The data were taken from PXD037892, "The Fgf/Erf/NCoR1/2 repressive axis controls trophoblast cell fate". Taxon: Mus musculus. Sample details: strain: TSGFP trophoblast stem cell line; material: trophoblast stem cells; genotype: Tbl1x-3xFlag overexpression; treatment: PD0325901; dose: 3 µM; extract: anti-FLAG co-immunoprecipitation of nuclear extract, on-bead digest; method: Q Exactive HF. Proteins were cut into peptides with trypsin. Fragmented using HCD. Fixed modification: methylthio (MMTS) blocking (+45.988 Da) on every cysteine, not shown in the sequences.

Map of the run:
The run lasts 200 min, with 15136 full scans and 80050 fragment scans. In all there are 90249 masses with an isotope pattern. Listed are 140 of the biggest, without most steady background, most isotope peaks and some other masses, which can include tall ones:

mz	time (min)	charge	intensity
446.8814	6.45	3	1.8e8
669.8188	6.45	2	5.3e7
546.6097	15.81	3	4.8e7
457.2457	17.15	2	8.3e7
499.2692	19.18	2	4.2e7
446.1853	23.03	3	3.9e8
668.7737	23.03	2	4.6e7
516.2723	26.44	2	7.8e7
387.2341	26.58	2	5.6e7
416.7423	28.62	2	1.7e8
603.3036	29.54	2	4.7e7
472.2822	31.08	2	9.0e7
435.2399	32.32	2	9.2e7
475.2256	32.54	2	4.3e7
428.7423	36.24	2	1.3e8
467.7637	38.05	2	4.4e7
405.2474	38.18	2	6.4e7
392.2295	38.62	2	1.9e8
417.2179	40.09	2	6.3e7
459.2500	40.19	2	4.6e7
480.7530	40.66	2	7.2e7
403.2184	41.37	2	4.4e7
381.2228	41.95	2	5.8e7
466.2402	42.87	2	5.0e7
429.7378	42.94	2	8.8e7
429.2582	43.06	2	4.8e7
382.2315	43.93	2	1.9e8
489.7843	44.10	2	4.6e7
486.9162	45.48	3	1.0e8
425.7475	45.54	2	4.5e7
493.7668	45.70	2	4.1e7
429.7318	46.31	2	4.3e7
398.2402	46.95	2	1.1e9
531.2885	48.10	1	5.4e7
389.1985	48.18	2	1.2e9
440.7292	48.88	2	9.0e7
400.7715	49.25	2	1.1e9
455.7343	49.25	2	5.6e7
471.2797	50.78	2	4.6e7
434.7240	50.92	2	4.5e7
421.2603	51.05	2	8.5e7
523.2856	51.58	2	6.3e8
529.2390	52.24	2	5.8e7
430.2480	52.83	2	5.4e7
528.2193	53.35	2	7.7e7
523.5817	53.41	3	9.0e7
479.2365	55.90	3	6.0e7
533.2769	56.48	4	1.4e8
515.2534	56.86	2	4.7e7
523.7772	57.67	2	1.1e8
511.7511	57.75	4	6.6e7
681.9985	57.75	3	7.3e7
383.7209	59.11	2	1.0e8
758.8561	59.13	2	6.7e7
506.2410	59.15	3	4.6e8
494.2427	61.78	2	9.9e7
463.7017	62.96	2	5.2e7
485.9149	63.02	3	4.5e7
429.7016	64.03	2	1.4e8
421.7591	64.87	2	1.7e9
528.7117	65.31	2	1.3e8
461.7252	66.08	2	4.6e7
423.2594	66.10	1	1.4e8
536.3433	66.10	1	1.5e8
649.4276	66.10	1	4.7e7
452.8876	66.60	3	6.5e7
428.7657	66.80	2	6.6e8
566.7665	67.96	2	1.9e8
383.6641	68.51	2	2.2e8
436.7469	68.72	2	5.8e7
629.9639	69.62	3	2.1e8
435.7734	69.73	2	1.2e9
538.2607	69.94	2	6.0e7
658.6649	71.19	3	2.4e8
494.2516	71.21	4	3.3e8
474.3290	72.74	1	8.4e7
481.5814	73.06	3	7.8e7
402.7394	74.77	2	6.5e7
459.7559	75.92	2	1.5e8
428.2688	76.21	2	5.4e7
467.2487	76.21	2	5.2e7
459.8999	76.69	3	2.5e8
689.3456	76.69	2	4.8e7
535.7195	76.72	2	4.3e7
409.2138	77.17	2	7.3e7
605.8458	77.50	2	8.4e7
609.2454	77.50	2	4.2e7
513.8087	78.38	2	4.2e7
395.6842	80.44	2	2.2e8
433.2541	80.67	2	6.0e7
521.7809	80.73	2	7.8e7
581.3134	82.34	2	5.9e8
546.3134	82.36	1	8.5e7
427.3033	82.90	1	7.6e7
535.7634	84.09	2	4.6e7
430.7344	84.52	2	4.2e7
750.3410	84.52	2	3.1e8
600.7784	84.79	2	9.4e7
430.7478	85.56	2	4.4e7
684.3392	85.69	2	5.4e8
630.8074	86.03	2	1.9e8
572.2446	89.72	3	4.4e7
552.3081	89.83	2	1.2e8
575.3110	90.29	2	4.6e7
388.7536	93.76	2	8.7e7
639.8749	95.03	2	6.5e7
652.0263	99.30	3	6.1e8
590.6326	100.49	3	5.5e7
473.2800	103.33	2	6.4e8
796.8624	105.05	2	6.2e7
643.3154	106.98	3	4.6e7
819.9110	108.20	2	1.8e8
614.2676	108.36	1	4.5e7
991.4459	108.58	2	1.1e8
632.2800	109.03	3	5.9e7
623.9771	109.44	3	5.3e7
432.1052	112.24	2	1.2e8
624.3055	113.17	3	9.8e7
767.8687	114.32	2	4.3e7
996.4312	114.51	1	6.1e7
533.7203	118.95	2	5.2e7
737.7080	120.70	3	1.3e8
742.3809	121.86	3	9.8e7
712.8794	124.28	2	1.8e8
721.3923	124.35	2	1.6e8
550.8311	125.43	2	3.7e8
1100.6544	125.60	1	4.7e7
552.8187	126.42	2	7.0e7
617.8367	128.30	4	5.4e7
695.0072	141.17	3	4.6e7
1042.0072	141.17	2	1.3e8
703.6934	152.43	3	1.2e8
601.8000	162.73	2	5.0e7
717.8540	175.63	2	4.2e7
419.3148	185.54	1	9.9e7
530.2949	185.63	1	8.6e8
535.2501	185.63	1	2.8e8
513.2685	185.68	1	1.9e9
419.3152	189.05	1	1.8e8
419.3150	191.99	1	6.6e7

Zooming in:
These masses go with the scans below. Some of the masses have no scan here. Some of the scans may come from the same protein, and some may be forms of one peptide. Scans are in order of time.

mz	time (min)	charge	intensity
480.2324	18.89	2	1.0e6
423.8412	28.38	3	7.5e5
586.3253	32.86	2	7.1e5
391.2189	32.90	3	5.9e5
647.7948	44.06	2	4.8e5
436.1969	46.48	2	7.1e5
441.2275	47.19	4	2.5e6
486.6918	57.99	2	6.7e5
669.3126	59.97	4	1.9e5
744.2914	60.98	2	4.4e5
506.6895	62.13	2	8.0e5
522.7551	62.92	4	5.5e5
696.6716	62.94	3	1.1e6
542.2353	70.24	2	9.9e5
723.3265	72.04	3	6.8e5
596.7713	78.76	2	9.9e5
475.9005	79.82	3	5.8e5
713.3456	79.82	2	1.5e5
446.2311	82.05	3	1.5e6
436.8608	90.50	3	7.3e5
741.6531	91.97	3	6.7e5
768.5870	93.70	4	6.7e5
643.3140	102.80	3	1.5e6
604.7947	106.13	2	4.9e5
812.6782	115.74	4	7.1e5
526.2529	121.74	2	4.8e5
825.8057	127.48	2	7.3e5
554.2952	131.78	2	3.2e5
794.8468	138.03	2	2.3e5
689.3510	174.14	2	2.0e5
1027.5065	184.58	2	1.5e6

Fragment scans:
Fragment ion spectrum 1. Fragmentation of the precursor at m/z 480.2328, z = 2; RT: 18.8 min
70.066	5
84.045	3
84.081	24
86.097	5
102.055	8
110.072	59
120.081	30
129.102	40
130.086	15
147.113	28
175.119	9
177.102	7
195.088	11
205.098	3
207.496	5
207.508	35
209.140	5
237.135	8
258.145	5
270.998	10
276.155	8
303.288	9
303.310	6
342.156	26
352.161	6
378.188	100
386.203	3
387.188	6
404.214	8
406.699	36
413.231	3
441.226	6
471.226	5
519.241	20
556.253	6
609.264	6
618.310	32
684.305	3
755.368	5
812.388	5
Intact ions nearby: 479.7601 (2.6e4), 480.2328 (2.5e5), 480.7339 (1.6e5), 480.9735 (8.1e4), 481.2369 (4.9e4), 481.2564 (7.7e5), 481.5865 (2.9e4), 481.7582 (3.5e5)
Potential peptides:
1. FGHVDQEK (prob. 99%)
Peak annotations: 84.045: E-H2O immonium | 84.081: K-NH3 immonium | 102.055: E immonium | 110.072: H immonium | 120.081: F immonium | 129.102: y1-H2O | 130.086: y1-NH3 | 147.113: y1 | 177.102: a2 | 195.088: int. GH | 205.098: b2 | 209.140: int. HV-CO | 237.135: int. HV | 258.145: y2-H2O | 276.155: y2 | 342.156: b3 | 352.161: int. HVD | 378.188: y6^2 | 386.203: y3-H2O | 387.188: y3-NH3 | 404.214: y3 | 406.699: y7^2 | 413.231: a4 | 441.226: b4 | 471.226: prec-H2O^2 | 519.241: y4 | 556.253: b5 | 618.310: y5 | 684.305: b6 | 755.368: y6 | 812.388: y7

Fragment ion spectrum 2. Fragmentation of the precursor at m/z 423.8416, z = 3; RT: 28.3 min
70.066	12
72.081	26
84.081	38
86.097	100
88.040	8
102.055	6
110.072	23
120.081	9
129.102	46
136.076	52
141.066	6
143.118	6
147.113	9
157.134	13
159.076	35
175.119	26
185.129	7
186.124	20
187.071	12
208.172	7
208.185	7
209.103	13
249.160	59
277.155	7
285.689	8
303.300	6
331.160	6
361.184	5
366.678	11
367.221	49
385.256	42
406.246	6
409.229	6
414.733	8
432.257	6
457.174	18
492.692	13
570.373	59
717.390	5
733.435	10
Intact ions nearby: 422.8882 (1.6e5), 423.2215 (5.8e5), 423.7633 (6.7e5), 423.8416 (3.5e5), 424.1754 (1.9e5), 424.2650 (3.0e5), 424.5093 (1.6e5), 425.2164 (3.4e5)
Potential peptides:
1. DAVAHCHEADR (prob. 99%)
Peak annotations: 72.081: V immonium | 88.040: a1 | 102.055: E immonium | 110.072: H immonium | 159.076: a2 | 175.119: y1 | 187.071: b2 | 361.184: y3 | 457.174: y7^2 | 492.692: y8^2

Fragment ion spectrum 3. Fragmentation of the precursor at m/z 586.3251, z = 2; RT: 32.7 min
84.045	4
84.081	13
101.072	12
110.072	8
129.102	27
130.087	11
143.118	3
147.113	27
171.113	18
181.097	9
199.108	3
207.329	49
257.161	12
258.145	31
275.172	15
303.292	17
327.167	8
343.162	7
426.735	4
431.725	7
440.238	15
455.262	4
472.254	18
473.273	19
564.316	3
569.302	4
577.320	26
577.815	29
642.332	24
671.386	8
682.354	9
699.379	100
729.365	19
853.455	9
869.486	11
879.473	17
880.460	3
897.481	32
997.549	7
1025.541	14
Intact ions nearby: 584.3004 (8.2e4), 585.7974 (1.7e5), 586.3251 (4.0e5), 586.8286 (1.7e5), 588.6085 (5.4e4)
Potential peptides:
1. RSVELNPTQK (prob. 90%)
Peak annotations: 84.045: E-H2O immonium | 84.081: K-NH3 immonium | 101.072: Q immonium | 129.102: y1-H2O | 130.087: y1-NH3 | 147.113: y1 | 171.113: int. PT-CO | 181.097: int. PT-H2O | 199.108: int. PT | 257.161: y2-H2O | 258.145: y2-NH3 | 275.172: y2 | 327.167: int. PTQ | 440.238: b8-H2O^2 | 455.262: y4-H2O | 472.254: b4 | 473.273: y4 | 569.302: y5-H2O | 577.320: prec-H2O^2 | 577.815: prec-NH3^2 | 671.386: a6 | 682.354: b6-NH3 | 699.379: b6 | 869.486: a8 | 879.473: b8-H2O | 880.460: b8-NH3 | 897.481: b8 | 997.549: a9 | 1025.541: b9

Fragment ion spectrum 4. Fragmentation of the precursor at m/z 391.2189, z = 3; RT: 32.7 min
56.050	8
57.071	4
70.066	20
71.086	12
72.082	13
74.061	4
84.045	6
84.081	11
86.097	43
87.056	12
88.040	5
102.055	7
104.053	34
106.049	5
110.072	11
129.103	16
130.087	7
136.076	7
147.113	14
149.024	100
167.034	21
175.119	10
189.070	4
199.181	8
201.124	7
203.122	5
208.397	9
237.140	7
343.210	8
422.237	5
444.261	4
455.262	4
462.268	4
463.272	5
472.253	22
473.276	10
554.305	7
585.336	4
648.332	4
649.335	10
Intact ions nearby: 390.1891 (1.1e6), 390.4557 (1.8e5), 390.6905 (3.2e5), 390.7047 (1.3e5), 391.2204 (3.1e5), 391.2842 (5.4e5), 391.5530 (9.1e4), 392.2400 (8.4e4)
The same neutral mass as scan 3, at another charge and at about the same time. Recurring here: that scan's b4, y1 and y4.
Potential peptides:
1. RSVELNPTQK (prob. 99%)
Peak annotations: 70.066: P immonium | 72.082: V immonium | 74.061: y1^2 | 84.045: E-H2O immonium | 84.081: K-NH3 immonium | 86.097: L/I immonium | 87.056: N immonium | 102.055: E immonium | 129.103: y1-H2O | 130.087: y1-NH3 | 147.113: y1 | 237.140: y4^2 | 343.210: b3 | 455.262: y4-H2O | 472.253: b4 | 473.276: y4 | 585.336: b5

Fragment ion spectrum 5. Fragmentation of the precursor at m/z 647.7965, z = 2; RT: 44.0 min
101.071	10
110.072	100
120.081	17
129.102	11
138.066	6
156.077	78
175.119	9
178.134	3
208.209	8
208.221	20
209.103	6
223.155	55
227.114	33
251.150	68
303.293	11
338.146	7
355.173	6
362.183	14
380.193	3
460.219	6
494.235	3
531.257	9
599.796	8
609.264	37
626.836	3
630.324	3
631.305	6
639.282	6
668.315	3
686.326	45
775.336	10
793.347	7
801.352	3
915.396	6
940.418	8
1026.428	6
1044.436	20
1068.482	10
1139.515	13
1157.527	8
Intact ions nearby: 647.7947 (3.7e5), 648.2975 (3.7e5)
Potential peptides:
1. HLENDPSFQAH (prob. 99%)
Peak annotations: 101.071: Q immonium | 110.072: H immonium | 120.081: F immonium | 138.066: y1-H2O | 156.077: y1 | 209.103: y2-H2O | 223.155: a2 | 227.114: y2 | 251.150: b2 | 338.146: y3-NH3 | 355.173: y3 | 362.183: b3-H2O | 380.193: b3 | 460.219: int. PSFQ | 494.235: b4 | 531.257: int. PSFQA | 609.264: b5 | 639.282: prec-NH3^2 | 668.315: y6-H2O | 686.326: y6 | 775.336: b7-H2O | 793.347: b7 | 801.352: y7 | 915.396: y8 | 940.418: b8 | 1026.428: y9-H2O | 1044.436: y9 | 1068.482: b9 | 1139.515: b10 | 1157.527: y10

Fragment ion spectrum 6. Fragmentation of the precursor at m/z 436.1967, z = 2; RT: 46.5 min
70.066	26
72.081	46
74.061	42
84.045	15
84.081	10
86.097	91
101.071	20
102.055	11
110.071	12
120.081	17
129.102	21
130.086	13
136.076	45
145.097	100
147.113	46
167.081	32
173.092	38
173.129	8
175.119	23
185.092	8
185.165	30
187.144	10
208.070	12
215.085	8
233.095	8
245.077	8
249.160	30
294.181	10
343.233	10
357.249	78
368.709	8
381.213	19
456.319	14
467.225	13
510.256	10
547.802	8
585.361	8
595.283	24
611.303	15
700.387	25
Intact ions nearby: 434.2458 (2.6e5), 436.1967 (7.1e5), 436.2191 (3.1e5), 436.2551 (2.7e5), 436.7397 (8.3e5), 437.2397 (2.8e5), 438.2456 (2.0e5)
Potential peptides:
1. EMTESFK (prob. 90%)
Peak annotations: 74.061: T immonium | 84.045: E-H2O immonium | 84.081: K-NH3 immonium | 102.055: a1 | 120.081: F immonium | 129.102: y1-H2O | 130.086: y1-NH3 | 147.113: y1 | 233.095: a2 | 294.181: y2 | 381.213: y3 | 510.256: y4 | 611.303: y5

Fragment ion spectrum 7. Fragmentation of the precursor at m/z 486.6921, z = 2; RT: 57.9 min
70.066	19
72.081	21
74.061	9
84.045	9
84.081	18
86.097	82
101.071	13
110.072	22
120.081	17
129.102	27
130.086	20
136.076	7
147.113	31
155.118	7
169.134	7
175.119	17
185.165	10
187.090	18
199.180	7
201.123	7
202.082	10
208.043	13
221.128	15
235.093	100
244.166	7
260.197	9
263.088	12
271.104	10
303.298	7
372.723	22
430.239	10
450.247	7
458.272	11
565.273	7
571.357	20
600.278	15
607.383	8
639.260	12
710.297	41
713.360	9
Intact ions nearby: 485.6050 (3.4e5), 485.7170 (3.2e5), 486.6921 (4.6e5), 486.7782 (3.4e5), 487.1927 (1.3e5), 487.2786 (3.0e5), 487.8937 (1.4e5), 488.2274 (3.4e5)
Potential peptides:
1. CIACQNTK (prob. 90%)
Peak annotations: 74.061: T immonium | 84.045: Q-NH3 immonium | 84.081: K-NH3 immonium | 86.097: L/I immonium | 101.071: Q immonium | 129.102: y1-H2O | 130.086: y1-NH3 | 147.113: y1 | 235.093: a2 | 263.088: b2 | 639.260: y5 | 710.297: y6

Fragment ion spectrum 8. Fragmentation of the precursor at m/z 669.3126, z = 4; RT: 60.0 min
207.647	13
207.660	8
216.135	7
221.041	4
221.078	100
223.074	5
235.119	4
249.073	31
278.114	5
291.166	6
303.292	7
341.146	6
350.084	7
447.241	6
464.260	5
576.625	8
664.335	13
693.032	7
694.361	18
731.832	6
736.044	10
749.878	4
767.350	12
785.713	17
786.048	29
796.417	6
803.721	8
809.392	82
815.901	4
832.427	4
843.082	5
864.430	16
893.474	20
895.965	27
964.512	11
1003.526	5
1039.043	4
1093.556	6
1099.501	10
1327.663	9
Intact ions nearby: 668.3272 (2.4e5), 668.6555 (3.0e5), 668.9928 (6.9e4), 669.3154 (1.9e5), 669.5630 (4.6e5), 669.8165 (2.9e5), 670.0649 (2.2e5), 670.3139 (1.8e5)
Potential peptides:
1. CVACEASKPTHKPHEAPSAFTVGSK (prob. 99%)
Peak annotations: 216.135: y2-H2O | 221.041: int. AC | 221.078: a2 | 235.119: int. PH | 249.073: b2 | 291.166: y3 | 350.084: int. ACE | 447.241: y9^2 | 464.260: int. KPTH | 664.335: y13^2 | 693.032: y20^3 | 736.044: y21^3 | 785.713: y22^3 | 786.048: y22^3 isotope | 796.417: y8 | 809.392: y23^3 | 893.474: y9 | 895.965: y17^2 | 964.512: y10 | 1003.526: y19^2 | 1039.043: y20^2 | 1093.556: y11 | 1327.663: y13

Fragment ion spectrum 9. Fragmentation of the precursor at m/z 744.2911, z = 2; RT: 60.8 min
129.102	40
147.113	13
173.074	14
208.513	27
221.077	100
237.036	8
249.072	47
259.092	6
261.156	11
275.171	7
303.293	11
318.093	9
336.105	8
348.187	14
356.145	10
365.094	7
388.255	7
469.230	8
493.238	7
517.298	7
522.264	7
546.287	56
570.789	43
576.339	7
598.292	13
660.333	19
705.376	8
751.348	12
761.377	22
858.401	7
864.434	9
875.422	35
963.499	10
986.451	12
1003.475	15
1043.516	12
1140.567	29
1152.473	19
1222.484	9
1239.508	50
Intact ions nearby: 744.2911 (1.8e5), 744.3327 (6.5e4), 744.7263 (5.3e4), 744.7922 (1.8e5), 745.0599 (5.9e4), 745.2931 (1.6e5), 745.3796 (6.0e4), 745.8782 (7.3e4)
Potential peptides:
1. CVSCQNTNPTSNK (prob. 99%)
Peak annotations: 129.102: y1-H2O | 147.113: y1 | 221.077: a2 | 237.036: int. SC | 249.072: b2 | 261.156: y2 | 318.093: b3-H2O | 336.105: b3 | 348.187: y3 | 365.094: int. SCQ | 493.238: y9-H2O^2 | 546.287: y5 | 660.333: y6 | 761.377: y7 | 858.401: y8-NH3 | 875.422: y8 | 986.451: y9-NH3 | 1003.475: y9 | 1152.473: y10 | 1222.484: y11-NH3 | 1239.508: y11
Probable co-eluting peptide: INHSNNAIVKPPEMTPQAAAK, 3+, precursor 744.39. Ions: 751.348: b7 | 864.434: b8 | 963.499: b9 | 1043.516: y10 | 1140.567: y11

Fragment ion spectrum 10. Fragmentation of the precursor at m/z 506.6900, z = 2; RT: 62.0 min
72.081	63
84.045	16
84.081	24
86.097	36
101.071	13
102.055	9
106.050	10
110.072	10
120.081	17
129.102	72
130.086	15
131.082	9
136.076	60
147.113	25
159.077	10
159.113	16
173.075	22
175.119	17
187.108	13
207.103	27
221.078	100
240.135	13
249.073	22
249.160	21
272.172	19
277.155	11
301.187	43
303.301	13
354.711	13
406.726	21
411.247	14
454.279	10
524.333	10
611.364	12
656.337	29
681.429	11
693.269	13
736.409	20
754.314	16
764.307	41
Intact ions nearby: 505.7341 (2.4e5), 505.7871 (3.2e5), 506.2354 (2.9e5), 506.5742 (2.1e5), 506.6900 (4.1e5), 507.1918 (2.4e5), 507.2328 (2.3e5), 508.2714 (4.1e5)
Potential peptides:
1. CVACENPGK (prob. 99%)
Peak annotations: 72.081: V immonium | 84.045: E-H2O immonium | 84.081: K-NH3 immonium | 102.055: E immonium | 129.102: y1-H2O | 130.086: y1-NH3 | 147.113: y1 | 187.108: y2-NH3 | 221.078: a2 | 249.073: b2 | 301.187: y3 | 693.269: y6 | 764.307: y7

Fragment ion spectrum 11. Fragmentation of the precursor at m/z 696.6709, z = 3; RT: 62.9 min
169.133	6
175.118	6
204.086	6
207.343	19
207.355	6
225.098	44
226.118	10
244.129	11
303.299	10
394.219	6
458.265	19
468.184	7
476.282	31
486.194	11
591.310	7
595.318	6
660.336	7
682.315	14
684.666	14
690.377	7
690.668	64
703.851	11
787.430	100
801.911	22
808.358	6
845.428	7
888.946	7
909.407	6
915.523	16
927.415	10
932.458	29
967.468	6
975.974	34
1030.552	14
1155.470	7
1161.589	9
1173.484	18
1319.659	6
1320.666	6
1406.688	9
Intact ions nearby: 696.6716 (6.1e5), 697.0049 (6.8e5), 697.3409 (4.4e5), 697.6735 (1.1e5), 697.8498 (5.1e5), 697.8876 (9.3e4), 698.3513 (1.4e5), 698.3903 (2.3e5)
Potential peptides:
1. HSSSSPVSGTMDKPVDLSTR (prob. 99%)
Peak annotations: 175.118: y1 | 225.098: b2 | 244.129: int. DK | 394.219: y7^2 | 458.265: y8^2 | 468.184: b5-H2O | 476.282: y4 | 486.194: b5 | 591.310: y5 | 660.336: y12^2 | 682.315: b7 | 690.377: y6 | 690.668: prec-H2O^3 | 703.851: y13^2 | 787.430: y7 | 801.911: y15^2 | 808.358: b9-H2O | 845.428: y16^2 | 888.946: y17^2 | 909.407: b10-H2O | 915.523: y8 | 927.415: b10 | 932.458: y18^2 | 967.468: y19-NH3^2 | 975.974: y19^2 | 1030.552: y9 | 1155.470: b12-H2O | 1161.589: y10 | 1173.484: b12 | 1319.659: y12 | 1320.666: y12 isotope | 1406.688: y13

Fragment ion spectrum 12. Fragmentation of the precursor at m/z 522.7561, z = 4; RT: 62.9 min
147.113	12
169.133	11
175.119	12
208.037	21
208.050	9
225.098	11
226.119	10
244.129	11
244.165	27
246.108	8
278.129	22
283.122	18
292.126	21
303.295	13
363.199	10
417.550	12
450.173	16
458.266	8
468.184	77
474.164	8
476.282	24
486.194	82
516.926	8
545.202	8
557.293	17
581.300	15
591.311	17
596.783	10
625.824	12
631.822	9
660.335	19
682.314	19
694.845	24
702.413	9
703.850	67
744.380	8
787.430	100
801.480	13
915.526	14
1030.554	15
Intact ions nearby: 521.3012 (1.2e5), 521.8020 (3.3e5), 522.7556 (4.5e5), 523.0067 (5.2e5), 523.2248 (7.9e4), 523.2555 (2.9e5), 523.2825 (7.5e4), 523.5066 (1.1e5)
Same neutral mass as scan 11, in a different charge state and at about the same time. Recurring here: scan 11's y4, y5, y7, y8, y8^2, y9, y12^2 and y13^2.
Potential peptides:
1. HSSSSPVSGTMDKPVDLSTR (prob. 99%)
Peak annotations: 175.119: y1 | 225.098: b2 | 244.129: int. DK | 246.108: int. SGT | 283.122: b6-H2O^2 | 292.126: b6^2 | 363.199: y3 | 458.266: y8^2 | 468.184: b5-H2O | 476.282: y4 | 486.194: b5 | 581.300: y10^2 | 591.311: y5 | 631.822: y11^2 | 660.335: y12^2 | 682.314: b7 | 694.845: y13-H2O^2 | 703.850: y13^2 | 744.380: y14-H2O^2 | 787.430: y7 | 915.526: y8 | 1030.554: y9

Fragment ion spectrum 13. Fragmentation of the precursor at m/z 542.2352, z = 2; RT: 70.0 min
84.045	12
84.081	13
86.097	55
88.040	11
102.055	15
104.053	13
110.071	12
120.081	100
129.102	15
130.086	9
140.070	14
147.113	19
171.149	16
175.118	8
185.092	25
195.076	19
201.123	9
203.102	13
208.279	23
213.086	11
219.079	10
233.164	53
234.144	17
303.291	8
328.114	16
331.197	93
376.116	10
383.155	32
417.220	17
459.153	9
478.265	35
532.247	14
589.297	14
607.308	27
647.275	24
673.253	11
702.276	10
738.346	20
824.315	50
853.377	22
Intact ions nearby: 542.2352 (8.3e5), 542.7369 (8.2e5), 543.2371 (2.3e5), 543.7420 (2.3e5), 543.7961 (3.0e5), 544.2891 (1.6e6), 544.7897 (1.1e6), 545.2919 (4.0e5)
Potential peptides:
1. ETDMEFPSK (prob. 99%)
Peak annotations: 84.045: E-H2O immonium | 84.081: K-NH3 immonium | 88.040: D immonium | 102.055: a1 | 104.053: M immonium | 120.081: F immonium | 129.102: y1-H2O | 130.086: y1-NH3 | 147.113: y1 | 185.092: int. PS | 203.102: a2 | 213.086: b2-H2O | 234.144: y2 | 328.114: b3-H2O | 331.197: y3 | 376.116: int. DME | 459.153: b4-H2O | 478.265: y4 | 589.297: y5-H2O | 607.308: y5 | 738.346: y6 | 853.377: y7

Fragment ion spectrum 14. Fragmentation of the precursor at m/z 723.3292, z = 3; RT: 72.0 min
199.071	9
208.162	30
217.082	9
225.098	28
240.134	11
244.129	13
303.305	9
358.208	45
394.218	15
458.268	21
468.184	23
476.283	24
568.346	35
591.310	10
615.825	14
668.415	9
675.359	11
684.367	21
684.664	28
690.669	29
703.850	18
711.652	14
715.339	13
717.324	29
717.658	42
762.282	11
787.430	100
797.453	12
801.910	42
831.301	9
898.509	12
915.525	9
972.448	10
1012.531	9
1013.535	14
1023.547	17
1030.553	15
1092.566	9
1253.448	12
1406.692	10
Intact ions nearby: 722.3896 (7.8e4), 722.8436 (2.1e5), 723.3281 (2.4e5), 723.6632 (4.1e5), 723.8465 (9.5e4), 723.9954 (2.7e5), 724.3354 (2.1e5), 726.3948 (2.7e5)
Compared with scan 12, the neutral mass is about 79.97 Da heavier. Recurring here: scan 12's b2, y4, y5, y7, y8, y8^2, y9 and y13^2. Moved by the same mass: scan 12's b7 to 762.282.
Potential peptides:
1. HSSSS(+79.97)PVSGTMDKPVDLSTR (prob. 60%)
2. HSS(+79.97)SSPVSGTMDKPVDLSTR (prob. 15%)
3. HSSS(+79.97)SPVSGTMDKPVDLSTR (prob. 15%)
Peak annotations for the leading candidate: 225.098: b2 | 244.129: int. DK | 394.218: y7^2 | 458.268: y8^2 | 468.184: b5-H3PO4 | 476.283: y4 | 591.310: y5 | 690.669: prec-H3PO4^3 | 703.850: y13^2 | 717.324: prec-H2O^3 | 717.658: prec-NH3^3 | 762.282: b7 | 787.430: y7 | 801.910: y15^2 | 831.301: b8-H2O | 915.525: y8 | 972.448: y18^2 | 1013.535: y9-NH3 | 1030.553: y9 | 1253.448: b12 | 1406.692: y13

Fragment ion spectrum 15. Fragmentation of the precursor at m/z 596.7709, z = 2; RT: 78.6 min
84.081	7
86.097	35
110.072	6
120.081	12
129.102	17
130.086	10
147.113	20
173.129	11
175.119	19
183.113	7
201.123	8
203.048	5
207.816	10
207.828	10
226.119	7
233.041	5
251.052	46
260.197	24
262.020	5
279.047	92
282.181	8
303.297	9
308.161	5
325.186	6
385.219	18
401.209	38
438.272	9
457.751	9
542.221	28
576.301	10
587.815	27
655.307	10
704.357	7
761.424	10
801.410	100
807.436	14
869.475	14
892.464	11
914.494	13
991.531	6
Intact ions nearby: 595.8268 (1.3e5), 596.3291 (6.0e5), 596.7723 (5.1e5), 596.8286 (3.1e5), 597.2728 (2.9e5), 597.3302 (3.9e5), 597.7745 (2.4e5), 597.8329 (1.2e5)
Potential peptides:
1. CELPQNSDIK (prob. 99%)
Peak annotations: 84.081: K-NH3 immonium | 86.097: L/I immonium | 129.102: y1-H2O | 130.086: y1-NH3 | 147.113: y1 | 226.119: int. PQ | 251.052: a2 | 260.197: y2 | 279.047: b2 | 401.209: y7^2 | 457.751: y8^2 | 542.221: int. PQNSD | 576.301: y5 | 655.307: int. PQNSDI | 704.357: y6 | 801.410: y7 | 914.494: y8

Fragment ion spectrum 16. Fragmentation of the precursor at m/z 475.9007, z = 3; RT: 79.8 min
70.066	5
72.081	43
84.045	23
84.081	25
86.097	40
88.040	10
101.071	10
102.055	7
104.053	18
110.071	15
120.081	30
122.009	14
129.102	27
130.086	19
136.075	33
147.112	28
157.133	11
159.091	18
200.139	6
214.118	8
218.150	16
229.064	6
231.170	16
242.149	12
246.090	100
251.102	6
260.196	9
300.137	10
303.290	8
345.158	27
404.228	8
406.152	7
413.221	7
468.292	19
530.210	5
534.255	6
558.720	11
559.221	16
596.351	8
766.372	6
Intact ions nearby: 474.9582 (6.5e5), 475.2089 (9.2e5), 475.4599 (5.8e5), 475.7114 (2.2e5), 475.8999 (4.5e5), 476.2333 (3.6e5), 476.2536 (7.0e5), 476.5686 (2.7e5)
Potential peptides:
1. KFEECQQNIIK (prob. 90%)
Peak annotations: 84.045: E-H2O immonium | 84.081: K-NH3 immonium | 86.097: L/I immonium | 101.071: Q immonium | 102.055: E immonium | 120.081: F immonium | 129.102: y1-H2O | 130.086: y1-NH3 | 147.112: y1 | 260.196: y2 | 406.152: b6^2 | 534.255: b4

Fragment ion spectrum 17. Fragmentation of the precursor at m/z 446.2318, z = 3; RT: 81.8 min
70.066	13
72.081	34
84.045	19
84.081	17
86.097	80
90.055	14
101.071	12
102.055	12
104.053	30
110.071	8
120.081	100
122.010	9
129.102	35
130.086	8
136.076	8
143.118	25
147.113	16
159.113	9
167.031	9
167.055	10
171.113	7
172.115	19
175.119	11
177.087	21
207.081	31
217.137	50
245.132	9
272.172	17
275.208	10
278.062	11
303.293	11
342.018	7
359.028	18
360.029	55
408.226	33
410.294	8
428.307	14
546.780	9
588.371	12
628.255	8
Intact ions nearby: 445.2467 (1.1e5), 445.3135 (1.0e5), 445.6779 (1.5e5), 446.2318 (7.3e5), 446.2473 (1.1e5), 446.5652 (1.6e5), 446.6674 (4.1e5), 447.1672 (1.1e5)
Potential peptides:
1. MICQQVEAIKK (prob. 90%)
Peak annotations: 72.081: V immonium | 84.045: E-H2O immonium | 84.081: K-NH3 immonium | 86.097: L/I immonium | 101.071: Q immonium | 102.055: E immonium | 104.053: M immonium | 129.102: y1-H2O | 130.086: y1-NH3 | 147.113: y1 | 217.137: a2 | 245.132: b2 | 275.208: y2 | 546.780: y9^2 | 588.371: y5

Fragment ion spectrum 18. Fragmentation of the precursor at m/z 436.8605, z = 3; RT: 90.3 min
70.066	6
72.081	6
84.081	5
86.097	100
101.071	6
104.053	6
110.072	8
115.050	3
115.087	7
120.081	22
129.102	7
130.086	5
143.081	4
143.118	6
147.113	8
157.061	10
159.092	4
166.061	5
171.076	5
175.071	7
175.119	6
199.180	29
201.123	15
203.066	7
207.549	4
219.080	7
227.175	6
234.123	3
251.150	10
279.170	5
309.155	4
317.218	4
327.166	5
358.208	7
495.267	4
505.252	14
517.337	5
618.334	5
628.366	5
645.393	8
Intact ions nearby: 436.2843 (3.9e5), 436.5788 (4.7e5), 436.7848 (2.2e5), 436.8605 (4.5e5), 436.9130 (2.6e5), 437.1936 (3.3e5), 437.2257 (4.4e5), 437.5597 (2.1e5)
Potential peptides:
1. SDDMFAFHGPGK (prob. 90%)
Peak annotations: 70.066: P immonium | 84.081: K-NH3 immonium | 104.053: M immonium | 110.072: H immonium | 120.081: F immonium | 129.102: y1-H2O | 130.086: y1-NH3 | 147.113: y1 | 175.071: a2 | 203.066: b2 | 358.208: y4 | 495.267: y5

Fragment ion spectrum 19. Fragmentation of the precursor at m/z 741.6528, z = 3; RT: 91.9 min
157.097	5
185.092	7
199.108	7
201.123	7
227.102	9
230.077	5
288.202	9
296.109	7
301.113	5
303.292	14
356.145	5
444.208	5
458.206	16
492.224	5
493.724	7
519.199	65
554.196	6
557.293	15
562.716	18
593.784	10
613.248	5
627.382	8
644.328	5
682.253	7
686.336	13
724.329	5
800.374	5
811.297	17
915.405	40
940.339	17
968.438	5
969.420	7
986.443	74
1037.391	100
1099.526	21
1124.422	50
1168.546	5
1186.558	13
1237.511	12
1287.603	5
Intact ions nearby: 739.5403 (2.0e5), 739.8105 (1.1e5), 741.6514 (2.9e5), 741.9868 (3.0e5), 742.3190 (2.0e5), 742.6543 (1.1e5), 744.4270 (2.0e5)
Potential peptides:
1. KAEDIENDALSPEEQEECK (prob. 99%)
Peak annotations: 157.097: int. SP-CO | 185.092: int. SP | 199.108: int. PE-CO | 201.123: int. LS | 227.102: int. PE | 230.077: int. ND | 296.109: y2 | 301.113: int. NDA | 356.145: int. PEE | 444.208: b4 | 458.206: b8^2 | 493.724: b9^2 | 519.199: y8^2 | 554.196: y4 | 557.293: b5 | 562.716: y9^2 | 593.784: b11^2 | 613.248: int. PEEQE | 682.253: y5 | 686.336: b6 | 800.374: b7 | 811.297: y6 | 915.405: b8 | 940.339: y7 | 968.438: b9-H2O | 969.420: b9-NH3 | 986.443: b9 | 1037.391: y8 | 1099.526: b10 | 1124.422: y9 | 1168.546: b11-H2O | 1186.558: b11 | 1237.511: y10

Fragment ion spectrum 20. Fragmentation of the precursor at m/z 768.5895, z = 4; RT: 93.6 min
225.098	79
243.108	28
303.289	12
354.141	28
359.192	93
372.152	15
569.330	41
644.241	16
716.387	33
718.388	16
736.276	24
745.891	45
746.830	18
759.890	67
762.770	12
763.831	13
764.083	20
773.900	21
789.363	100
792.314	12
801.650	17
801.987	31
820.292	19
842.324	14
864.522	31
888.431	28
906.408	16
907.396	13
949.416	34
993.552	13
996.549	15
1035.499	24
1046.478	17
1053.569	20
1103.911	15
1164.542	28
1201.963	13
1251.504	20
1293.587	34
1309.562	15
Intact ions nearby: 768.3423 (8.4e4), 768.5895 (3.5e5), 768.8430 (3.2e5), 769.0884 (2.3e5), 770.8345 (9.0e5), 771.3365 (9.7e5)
Potential peptides:
1. SHETDGGSAHGDEEDDGPHFEPVVPLPDK as its M+1 isotope (prob. 90%)
Peak annotations: 225.098: b2 | 354.141: b3 | 359.192: y3 | 569.330: y5 | 644.241: b19^3 | 716.387: y13^2 | 736.276: b21^3 | 762.770: b15^2 | 763.831: prec-H2O^4 | 764.083: prec-NH3^4 | 773.900: y14^2 | 801.650: b23^3 | 801.987: b23^3 isotope | 820.292: b16^2 | 842.324: b9 | 864.522: y8 | 906.408: y26^3 | 949.416: y27^3 | 993.552: y9 | 1046.478: y19^2 | 1103.911: b21^2 | 1201.963: b23^2 | 1251.504: b24^2

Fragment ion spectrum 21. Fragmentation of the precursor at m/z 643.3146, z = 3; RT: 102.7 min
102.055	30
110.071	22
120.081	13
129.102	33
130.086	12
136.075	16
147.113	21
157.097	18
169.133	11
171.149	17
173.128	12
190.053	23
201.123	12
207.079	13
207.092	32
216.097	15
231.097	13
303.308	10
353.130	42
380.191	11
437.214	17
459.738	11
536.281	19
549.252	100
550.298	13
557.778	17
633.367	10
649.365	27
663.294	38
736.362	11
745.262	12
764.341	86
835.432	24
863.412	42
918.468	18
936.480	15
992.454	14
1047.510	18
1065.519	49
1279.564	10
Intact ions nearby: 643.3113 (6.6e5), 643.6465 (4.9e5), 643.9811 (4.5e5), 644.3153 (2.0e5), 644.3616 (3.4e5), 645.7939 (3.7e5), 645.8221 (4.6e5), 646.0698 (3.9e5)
Potential peptides:
1. VGIEHIGETEVTNPVGCK (prob. 99%)
Peak annotations: 102.055: E immonium | 110.071: H immonium | 129.102: a2 | 130.086: y1-NH3 | 147.113: y1 | 157.097: b2 | 173.128: int. VT-CO | 201.123: int. VT | 216.097: int. TN | 231.097: int. ET | 353.130: y3 | 380.191: int. IEH | 437.214: int. GIEH | 459.738: b9-H2O^2 | 536.281: b5 | 549.252: y5 | 649.365: b6 | 663.294: y6 | 764.341: y7 | 835.432: b8 | 863.412: y8 | 918.468: b9-H2O | 936.480: b9 | 992.454: y9 | 1047.510: b10-H2O | 1065.519: b10 | 1279.564: y12

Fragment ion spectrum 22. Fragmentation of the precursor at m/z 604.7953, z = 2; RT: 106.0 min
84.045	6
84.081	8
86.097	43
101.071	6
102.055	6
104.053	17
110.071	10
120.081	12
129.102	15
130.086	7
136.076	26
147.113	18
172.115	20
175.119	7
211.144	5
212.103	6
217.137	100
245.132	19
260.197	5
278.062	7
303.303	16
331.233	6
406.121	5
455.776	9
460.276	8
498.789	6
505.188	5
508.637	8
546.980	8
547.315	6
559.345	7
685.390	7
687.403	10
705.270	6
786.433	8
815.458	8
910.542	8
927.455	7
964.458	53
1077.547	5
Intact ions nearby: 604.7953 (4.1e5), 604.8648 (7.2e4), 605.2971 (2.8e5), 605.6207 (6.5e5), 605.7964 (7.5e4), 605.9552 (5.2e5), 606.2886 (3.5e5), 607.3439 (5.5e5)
Against scan 17, the neutral mass is about 128.10 Da lighter. Recurring here: that scan's b2 and y1. Shifted by that mass: that scan's y5 to 460.276 (y4 here).
Potential peptides:
1. MICQQVEAIK (prob. 99%)
Peak annotations: 84.045: E-H2O immonium | 84.081: K-NH3 immonium | 86.097: L/I immonium | 101.071: Q immonium | 102.055: E immonium | 104.053: M immonium | 129.102: y1-H2O | 130.086: y1-NH3 | 147.113: y1 | 217.137: a2 | 245.132: b2 | 260.197: y2 | 278.062: int. CQ | 331.233: y3 | 406.121: int. CQQ | 460.276: y4 | 505.188: int. CQQV | 559.345: y5 | 687.403: y6 | 815.458: y7 | 964.458: y8 | 1077.547: y9

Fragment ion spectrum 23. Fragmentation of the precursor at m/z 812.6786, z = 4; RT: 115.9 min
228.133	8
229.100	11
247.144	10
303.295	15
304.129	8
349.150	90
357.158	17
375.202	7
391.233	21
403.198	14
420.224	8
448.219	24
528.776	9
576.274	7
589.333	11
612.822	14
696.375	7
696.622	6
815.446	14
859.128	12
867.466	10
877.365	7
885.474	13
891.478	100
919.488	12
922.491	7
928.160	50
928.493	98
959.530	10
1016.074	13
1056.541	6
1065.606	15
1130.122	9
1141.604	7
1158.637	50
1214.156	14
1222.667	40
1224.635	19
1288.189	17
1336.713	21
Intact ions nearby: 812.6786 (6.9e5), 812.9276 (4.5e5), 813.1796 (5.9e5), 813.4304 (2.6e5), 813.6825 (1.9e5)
Potential peptides:
1. SNFVQPMQGEVIR(+28.03)PPLTTPAHTTQPTPFK (prob. 90%)
Peak annotations: 228.133: int. VQ | 229.100: int. PM | 247.144: int. FV | 349.150: b3 | 357.158: int. QPM | 375.202: int. FVQ | 391.233: y3 | 420.224: a4 | 448.219: b4 | 528.776: y9^2 | 576.274: b5 | 589.333: y5 | 612.822: y11^2 | 815.446: y22^3 | 859.128: y23^3 | 867.466: y16^2 | 891.478: y24^3 | 919.488: y8 | 959.530: y17^2 | 1016.074: y18^2 | 1056.541: y9 | 1065.606: y19^2 | 1130.122: y20^2 | 1158.637: y21^2 | 1214.156: y22-NH3^2 | 1222.667: y22^2 | 1224.635: y11 | 1288.189: y23^2 | 1336.713: y24^2

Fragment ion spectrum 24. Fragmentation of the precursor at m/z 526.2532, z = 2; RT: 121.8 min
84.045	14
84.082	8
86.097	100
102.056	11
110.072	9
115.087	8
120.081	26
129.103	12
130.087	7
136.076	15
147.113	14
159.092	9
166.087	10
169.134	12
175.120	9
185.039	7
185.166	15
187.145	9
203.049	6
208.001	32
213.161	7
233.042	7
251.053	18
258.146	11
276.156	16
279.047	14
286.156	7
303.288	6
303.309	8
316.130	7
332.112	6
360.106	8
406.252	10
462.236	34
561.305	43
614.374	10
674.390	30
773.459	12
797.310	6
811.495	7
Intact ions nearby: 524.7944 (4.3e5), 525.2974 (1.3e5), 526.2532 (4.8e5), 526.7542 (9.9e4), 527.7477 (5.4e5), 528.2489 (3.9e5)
Potential peptides:
1. ECVIVWEK (prob. 99%)
Peak annotations: 84.045: E-H2O immonium | 84.082: K-NH3 immonium | 86.097: L/I immonium | 102.056: a1 | 129.103: y1-H2O | 130.087: y1-NH3 | 147.113: y1 | 159.092: W immonium | 185.166: int. VI-CO | 213.161: int. VI | 251.053: a2 | 258.146: y2-H2O | 276.156: y2 | 279.047: b2 | 286.156: int. VW | 316.130: int. WE | 360.106: b3-H2O | 462.236: y3 | 561.305: y4 | 674.390: y5 | 773.459: y6

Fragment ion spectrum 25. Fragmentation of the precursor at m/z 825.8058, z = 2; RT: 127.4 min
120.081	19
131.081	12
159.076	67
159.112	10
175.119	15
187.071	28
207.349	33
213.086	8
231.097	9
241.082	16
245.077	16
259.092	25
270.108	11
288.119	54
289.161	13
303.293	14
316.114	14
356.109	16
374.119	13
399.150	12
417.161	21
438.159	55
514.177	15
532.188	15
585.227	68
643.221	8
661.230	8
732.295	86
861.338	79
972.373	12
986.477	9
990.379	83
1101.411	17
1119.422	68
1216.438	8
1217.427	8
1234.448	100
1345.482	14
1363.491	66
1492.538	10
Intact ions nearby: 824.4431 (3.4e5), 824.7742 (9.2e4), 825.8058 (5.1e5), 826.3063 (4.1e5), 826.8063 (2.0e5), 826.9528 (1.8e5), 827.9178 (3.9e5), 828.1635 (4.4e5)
Potential peptides:
1. TGEEDEEEFFCNR (prob. 99%)
Peak annotations: 120.081: F immonium | 131.081: a2 | 159.076: b2 | 175.119: y1 | 187.071: int. GE | 231.097: int. EE-CO | 241.082: int. EE-H2O | 245.077: int. ED | 259.092: int. EE | 270.108: b3-H2O | 288.119: b3 | 289.161: y2 | 316.114: int. GEE | 356.109: int. EED-H2O | 374.119: int. EED | 399.150: b4-H2O | 417.161: b4 | 438.159: y3 | 514.177: b5-H2O | 532.188: b5 | 585.227: y4 | 643.221: b6-H2O | 661.230: b6 | 732.295: y5 | 861.338: y6 | 972.373: y7-H2O | 990.379: y7 | 1101.411: y8-H2O | 1119.422: y8 | 1216.438: y9-H2O | 1217.427: y9-NH3 | 1234.448: y9 | 1345.482: y10-H2O | 1363.491: y10 | 1492.538: y11

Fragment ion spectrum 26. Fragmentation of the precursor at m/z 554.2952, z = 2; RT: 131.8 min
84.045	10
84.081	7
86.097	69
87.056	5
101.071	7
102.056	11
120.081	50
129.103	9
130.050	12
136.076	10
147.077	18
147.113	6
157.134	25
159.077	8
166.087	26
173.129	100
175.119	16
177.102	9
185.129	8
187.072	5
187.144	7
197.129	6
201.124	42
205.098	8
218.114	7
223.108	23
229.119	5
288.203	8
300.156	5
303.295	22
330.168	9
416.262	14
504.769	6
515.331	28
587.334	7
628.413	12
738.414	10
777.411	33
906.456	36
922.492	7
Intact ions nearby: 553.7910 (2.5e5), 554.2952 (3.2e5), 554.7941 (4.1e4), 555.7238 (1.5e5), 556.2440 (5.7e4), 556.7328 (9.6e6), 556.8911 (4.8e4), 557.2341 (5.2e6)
Potential peptides:
1. SLECIVQLR as its M+1 isotope (prob. 90%)
Peak annotations: 84.045: E-H2O immonium | 86.097: L/I immonium | 101.071: Q immonium | 102.056: E immonium | 173.129: a2 | 175.119: y1 | 201.124: b2 | 288.203: y2 | 330.168: b3 | 416.262: y3 | 515.331: y4 | 628.413: y5 | 777.411: y6 | 906.456: y7

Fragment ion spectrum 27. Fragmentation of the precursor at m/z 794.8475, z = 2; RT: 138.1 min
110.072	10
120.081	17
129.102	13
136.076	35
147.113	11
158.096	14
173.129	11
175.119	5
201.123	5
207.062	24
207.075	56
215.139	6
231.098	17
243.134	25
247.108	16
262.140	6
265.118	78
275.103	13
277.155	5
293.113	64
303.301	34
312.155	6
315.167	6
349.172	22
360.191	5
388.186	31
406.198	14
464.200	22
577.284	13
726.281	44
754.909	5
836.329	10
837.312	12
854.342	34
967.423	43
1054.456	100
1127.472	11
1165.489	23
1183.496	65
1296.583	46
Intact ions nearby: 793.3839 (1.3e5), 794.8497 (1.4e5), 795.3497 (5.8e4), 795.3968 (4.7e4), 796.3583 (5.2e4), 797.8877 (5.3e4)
Potential peptides:
1. EYLESLQCLDSDK (prob. 99%)
Peak annotations: 129.102: y1-H2O | 136.076: Y immonium | 147.113: y1 | 173.129: int. SL-CO | 201.123: int. SL | 215.139: int. LE-CO | 243.134: int. LE | 262.140: y2 | 265.118: a2 | 275.103: b2-H2O | 277.155: int. YL | 293.113: b2 | 349.172: y3 | 388.186: b3-H2O | 406.198: b3 | 464.200: y4 | 577.284: y5 | 726.281: y6 | 836.329: y7-H2O | 837.312: y7-NH3 | 854.342: y7 | 967.423: y8 | 1054.456: y9 | 1165.489: y10-H2O | 1183.496: y10 | 1296.583: y11

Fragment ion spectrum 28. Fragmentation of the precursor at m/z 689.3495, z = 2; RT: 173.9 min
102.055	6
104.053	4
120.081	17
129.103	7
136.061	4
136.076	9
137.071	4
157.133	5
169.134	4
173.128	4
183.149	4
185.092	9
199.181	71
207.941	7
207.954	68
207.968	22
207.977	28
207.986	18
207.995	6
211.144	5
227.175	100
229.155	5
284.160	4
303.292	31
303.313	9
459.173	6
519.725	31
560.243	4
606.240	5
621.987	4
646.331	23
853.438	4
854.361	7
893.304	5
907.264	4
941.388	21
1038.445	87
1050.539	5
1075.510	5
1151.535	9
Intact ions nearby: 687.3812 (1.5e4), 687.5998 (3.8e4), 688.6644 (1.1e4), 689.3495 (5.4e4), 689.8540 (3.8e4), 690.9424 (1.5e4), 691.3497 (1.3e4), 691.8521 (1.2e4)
Potential peptides:
1. LLLPSTFFCYK (prob. 99%)
Peak annotations: 120.081: F immonium | 129.103: y1-H2O | 136.076: Y immonium | 183.149: int. LP-CO | 185.092: int. PS | 199.181: a2 | 211.144: int. LP | 227.175: b2 | 459.173: y3 | 519.725: y8^2 | 606.240: y4 | 854.361: y6 | 941.388: y7 | 1038.445: y8 | 1151.535: y9

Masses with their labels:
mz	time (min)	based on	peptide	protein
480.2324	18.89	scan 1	FGHVDQEK	Ranbp2
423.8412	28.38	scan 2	DAVAHCHEADR	Ranbp2
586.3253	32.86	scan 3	RSVELNPTQK	Ranbp2
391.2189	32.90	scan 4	RSVELNPTQK	Ranbp2
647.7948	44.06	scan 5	HLENDPSFQAH	Ranbp2
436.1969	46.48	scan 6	EMTESFK	Ranbp2
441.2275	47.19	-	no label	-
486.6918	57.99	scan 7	CIACQNTK	Ranbp2
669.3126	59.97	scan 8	CVACEASKPTHKPHEAPSAFTVGSK	Ranbp2
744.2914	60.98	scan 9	CVSCQNTNPTSNK	Ranbp2
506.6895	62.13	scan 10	CVACENPGK	Ranbp2
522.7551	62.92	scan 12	HSSSSPVSGTMDKPVDLSTR	Ranbp2
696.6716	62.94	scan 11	HSSSSPVSGTMDKPVDLSTR	Ranbp2
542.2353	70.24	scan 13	ETDMEFPSK	Ranbp2
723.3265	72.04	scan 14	HSSSS(+79.97)PVSGTMDKPVDLSTR (site uncertain)	Ranbp2
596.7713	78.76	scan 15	CELPQNSDIK	Ranbp2
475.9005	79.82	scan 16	KFEECQQNIIK	Ranbp2
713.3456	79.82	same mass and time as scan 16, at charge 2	KFEECQQNIIK	Ranbp2
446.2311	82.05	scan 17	MICQQVEAIKK	Ranbp2
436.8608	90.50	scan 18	SDDMFAFHGPGK	Ranbp2
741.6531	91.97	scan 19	KAEDIENDALSPEEQEECK	Ranbp2
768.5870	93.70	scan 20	SHETDGGSAHGDEEDDGPHFEPVVPLPDK as its M+1 isotope	Ranbp2
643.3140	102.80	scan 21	VGIEHIGETEVTNPVGCK	Ranbp2
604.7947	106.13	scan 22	MICQQVEAIK	Ranbp2
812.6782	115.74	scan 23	SNFVQPMQGEVIR(+28.03)PPLTTPAHTTQPTPFK	Ranbp2
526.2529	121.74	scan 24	ECVIVWEK	Ranbp2
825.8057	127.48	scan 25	TGEEDEEEFFCNR	Ranbp2
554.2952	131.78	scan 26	SLECIVQLR as its M+1 isotope	Setx
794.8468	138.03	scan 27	EYLESLQCLDSDK	Ranbp2
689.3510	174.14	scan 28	LLLPSTFFCYK	Ranbp2
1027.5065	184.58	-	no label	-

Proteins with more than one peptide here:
- Scans 1, 2, 3, 4, 5, 6, 7, 8, 9, 10, 11, 12, 13, 14, 15, 16, 17, 18, 19, 20, 21, 22, 23, 24, 25, 27 and 28: 24 peptides of E3 SUMO-protein ligase RanBP2 (Ranbp2, Q9ERU9). These scans cover residues 85-94, 183-193, 213-225, 690-708, 813-823, 1003-1031, 1122-1133, 1147-1175, 1180-1192, 1366-1378, 1430-1437, 1489-1497, 1637-1661, 1696-1703, 1752-1762, 2415-2424, 2488-2498, 2544-2551, 2610-2627, 2637-2656, 2658-2666, 2857-2863 and 2865-2875 of its 3053 residues.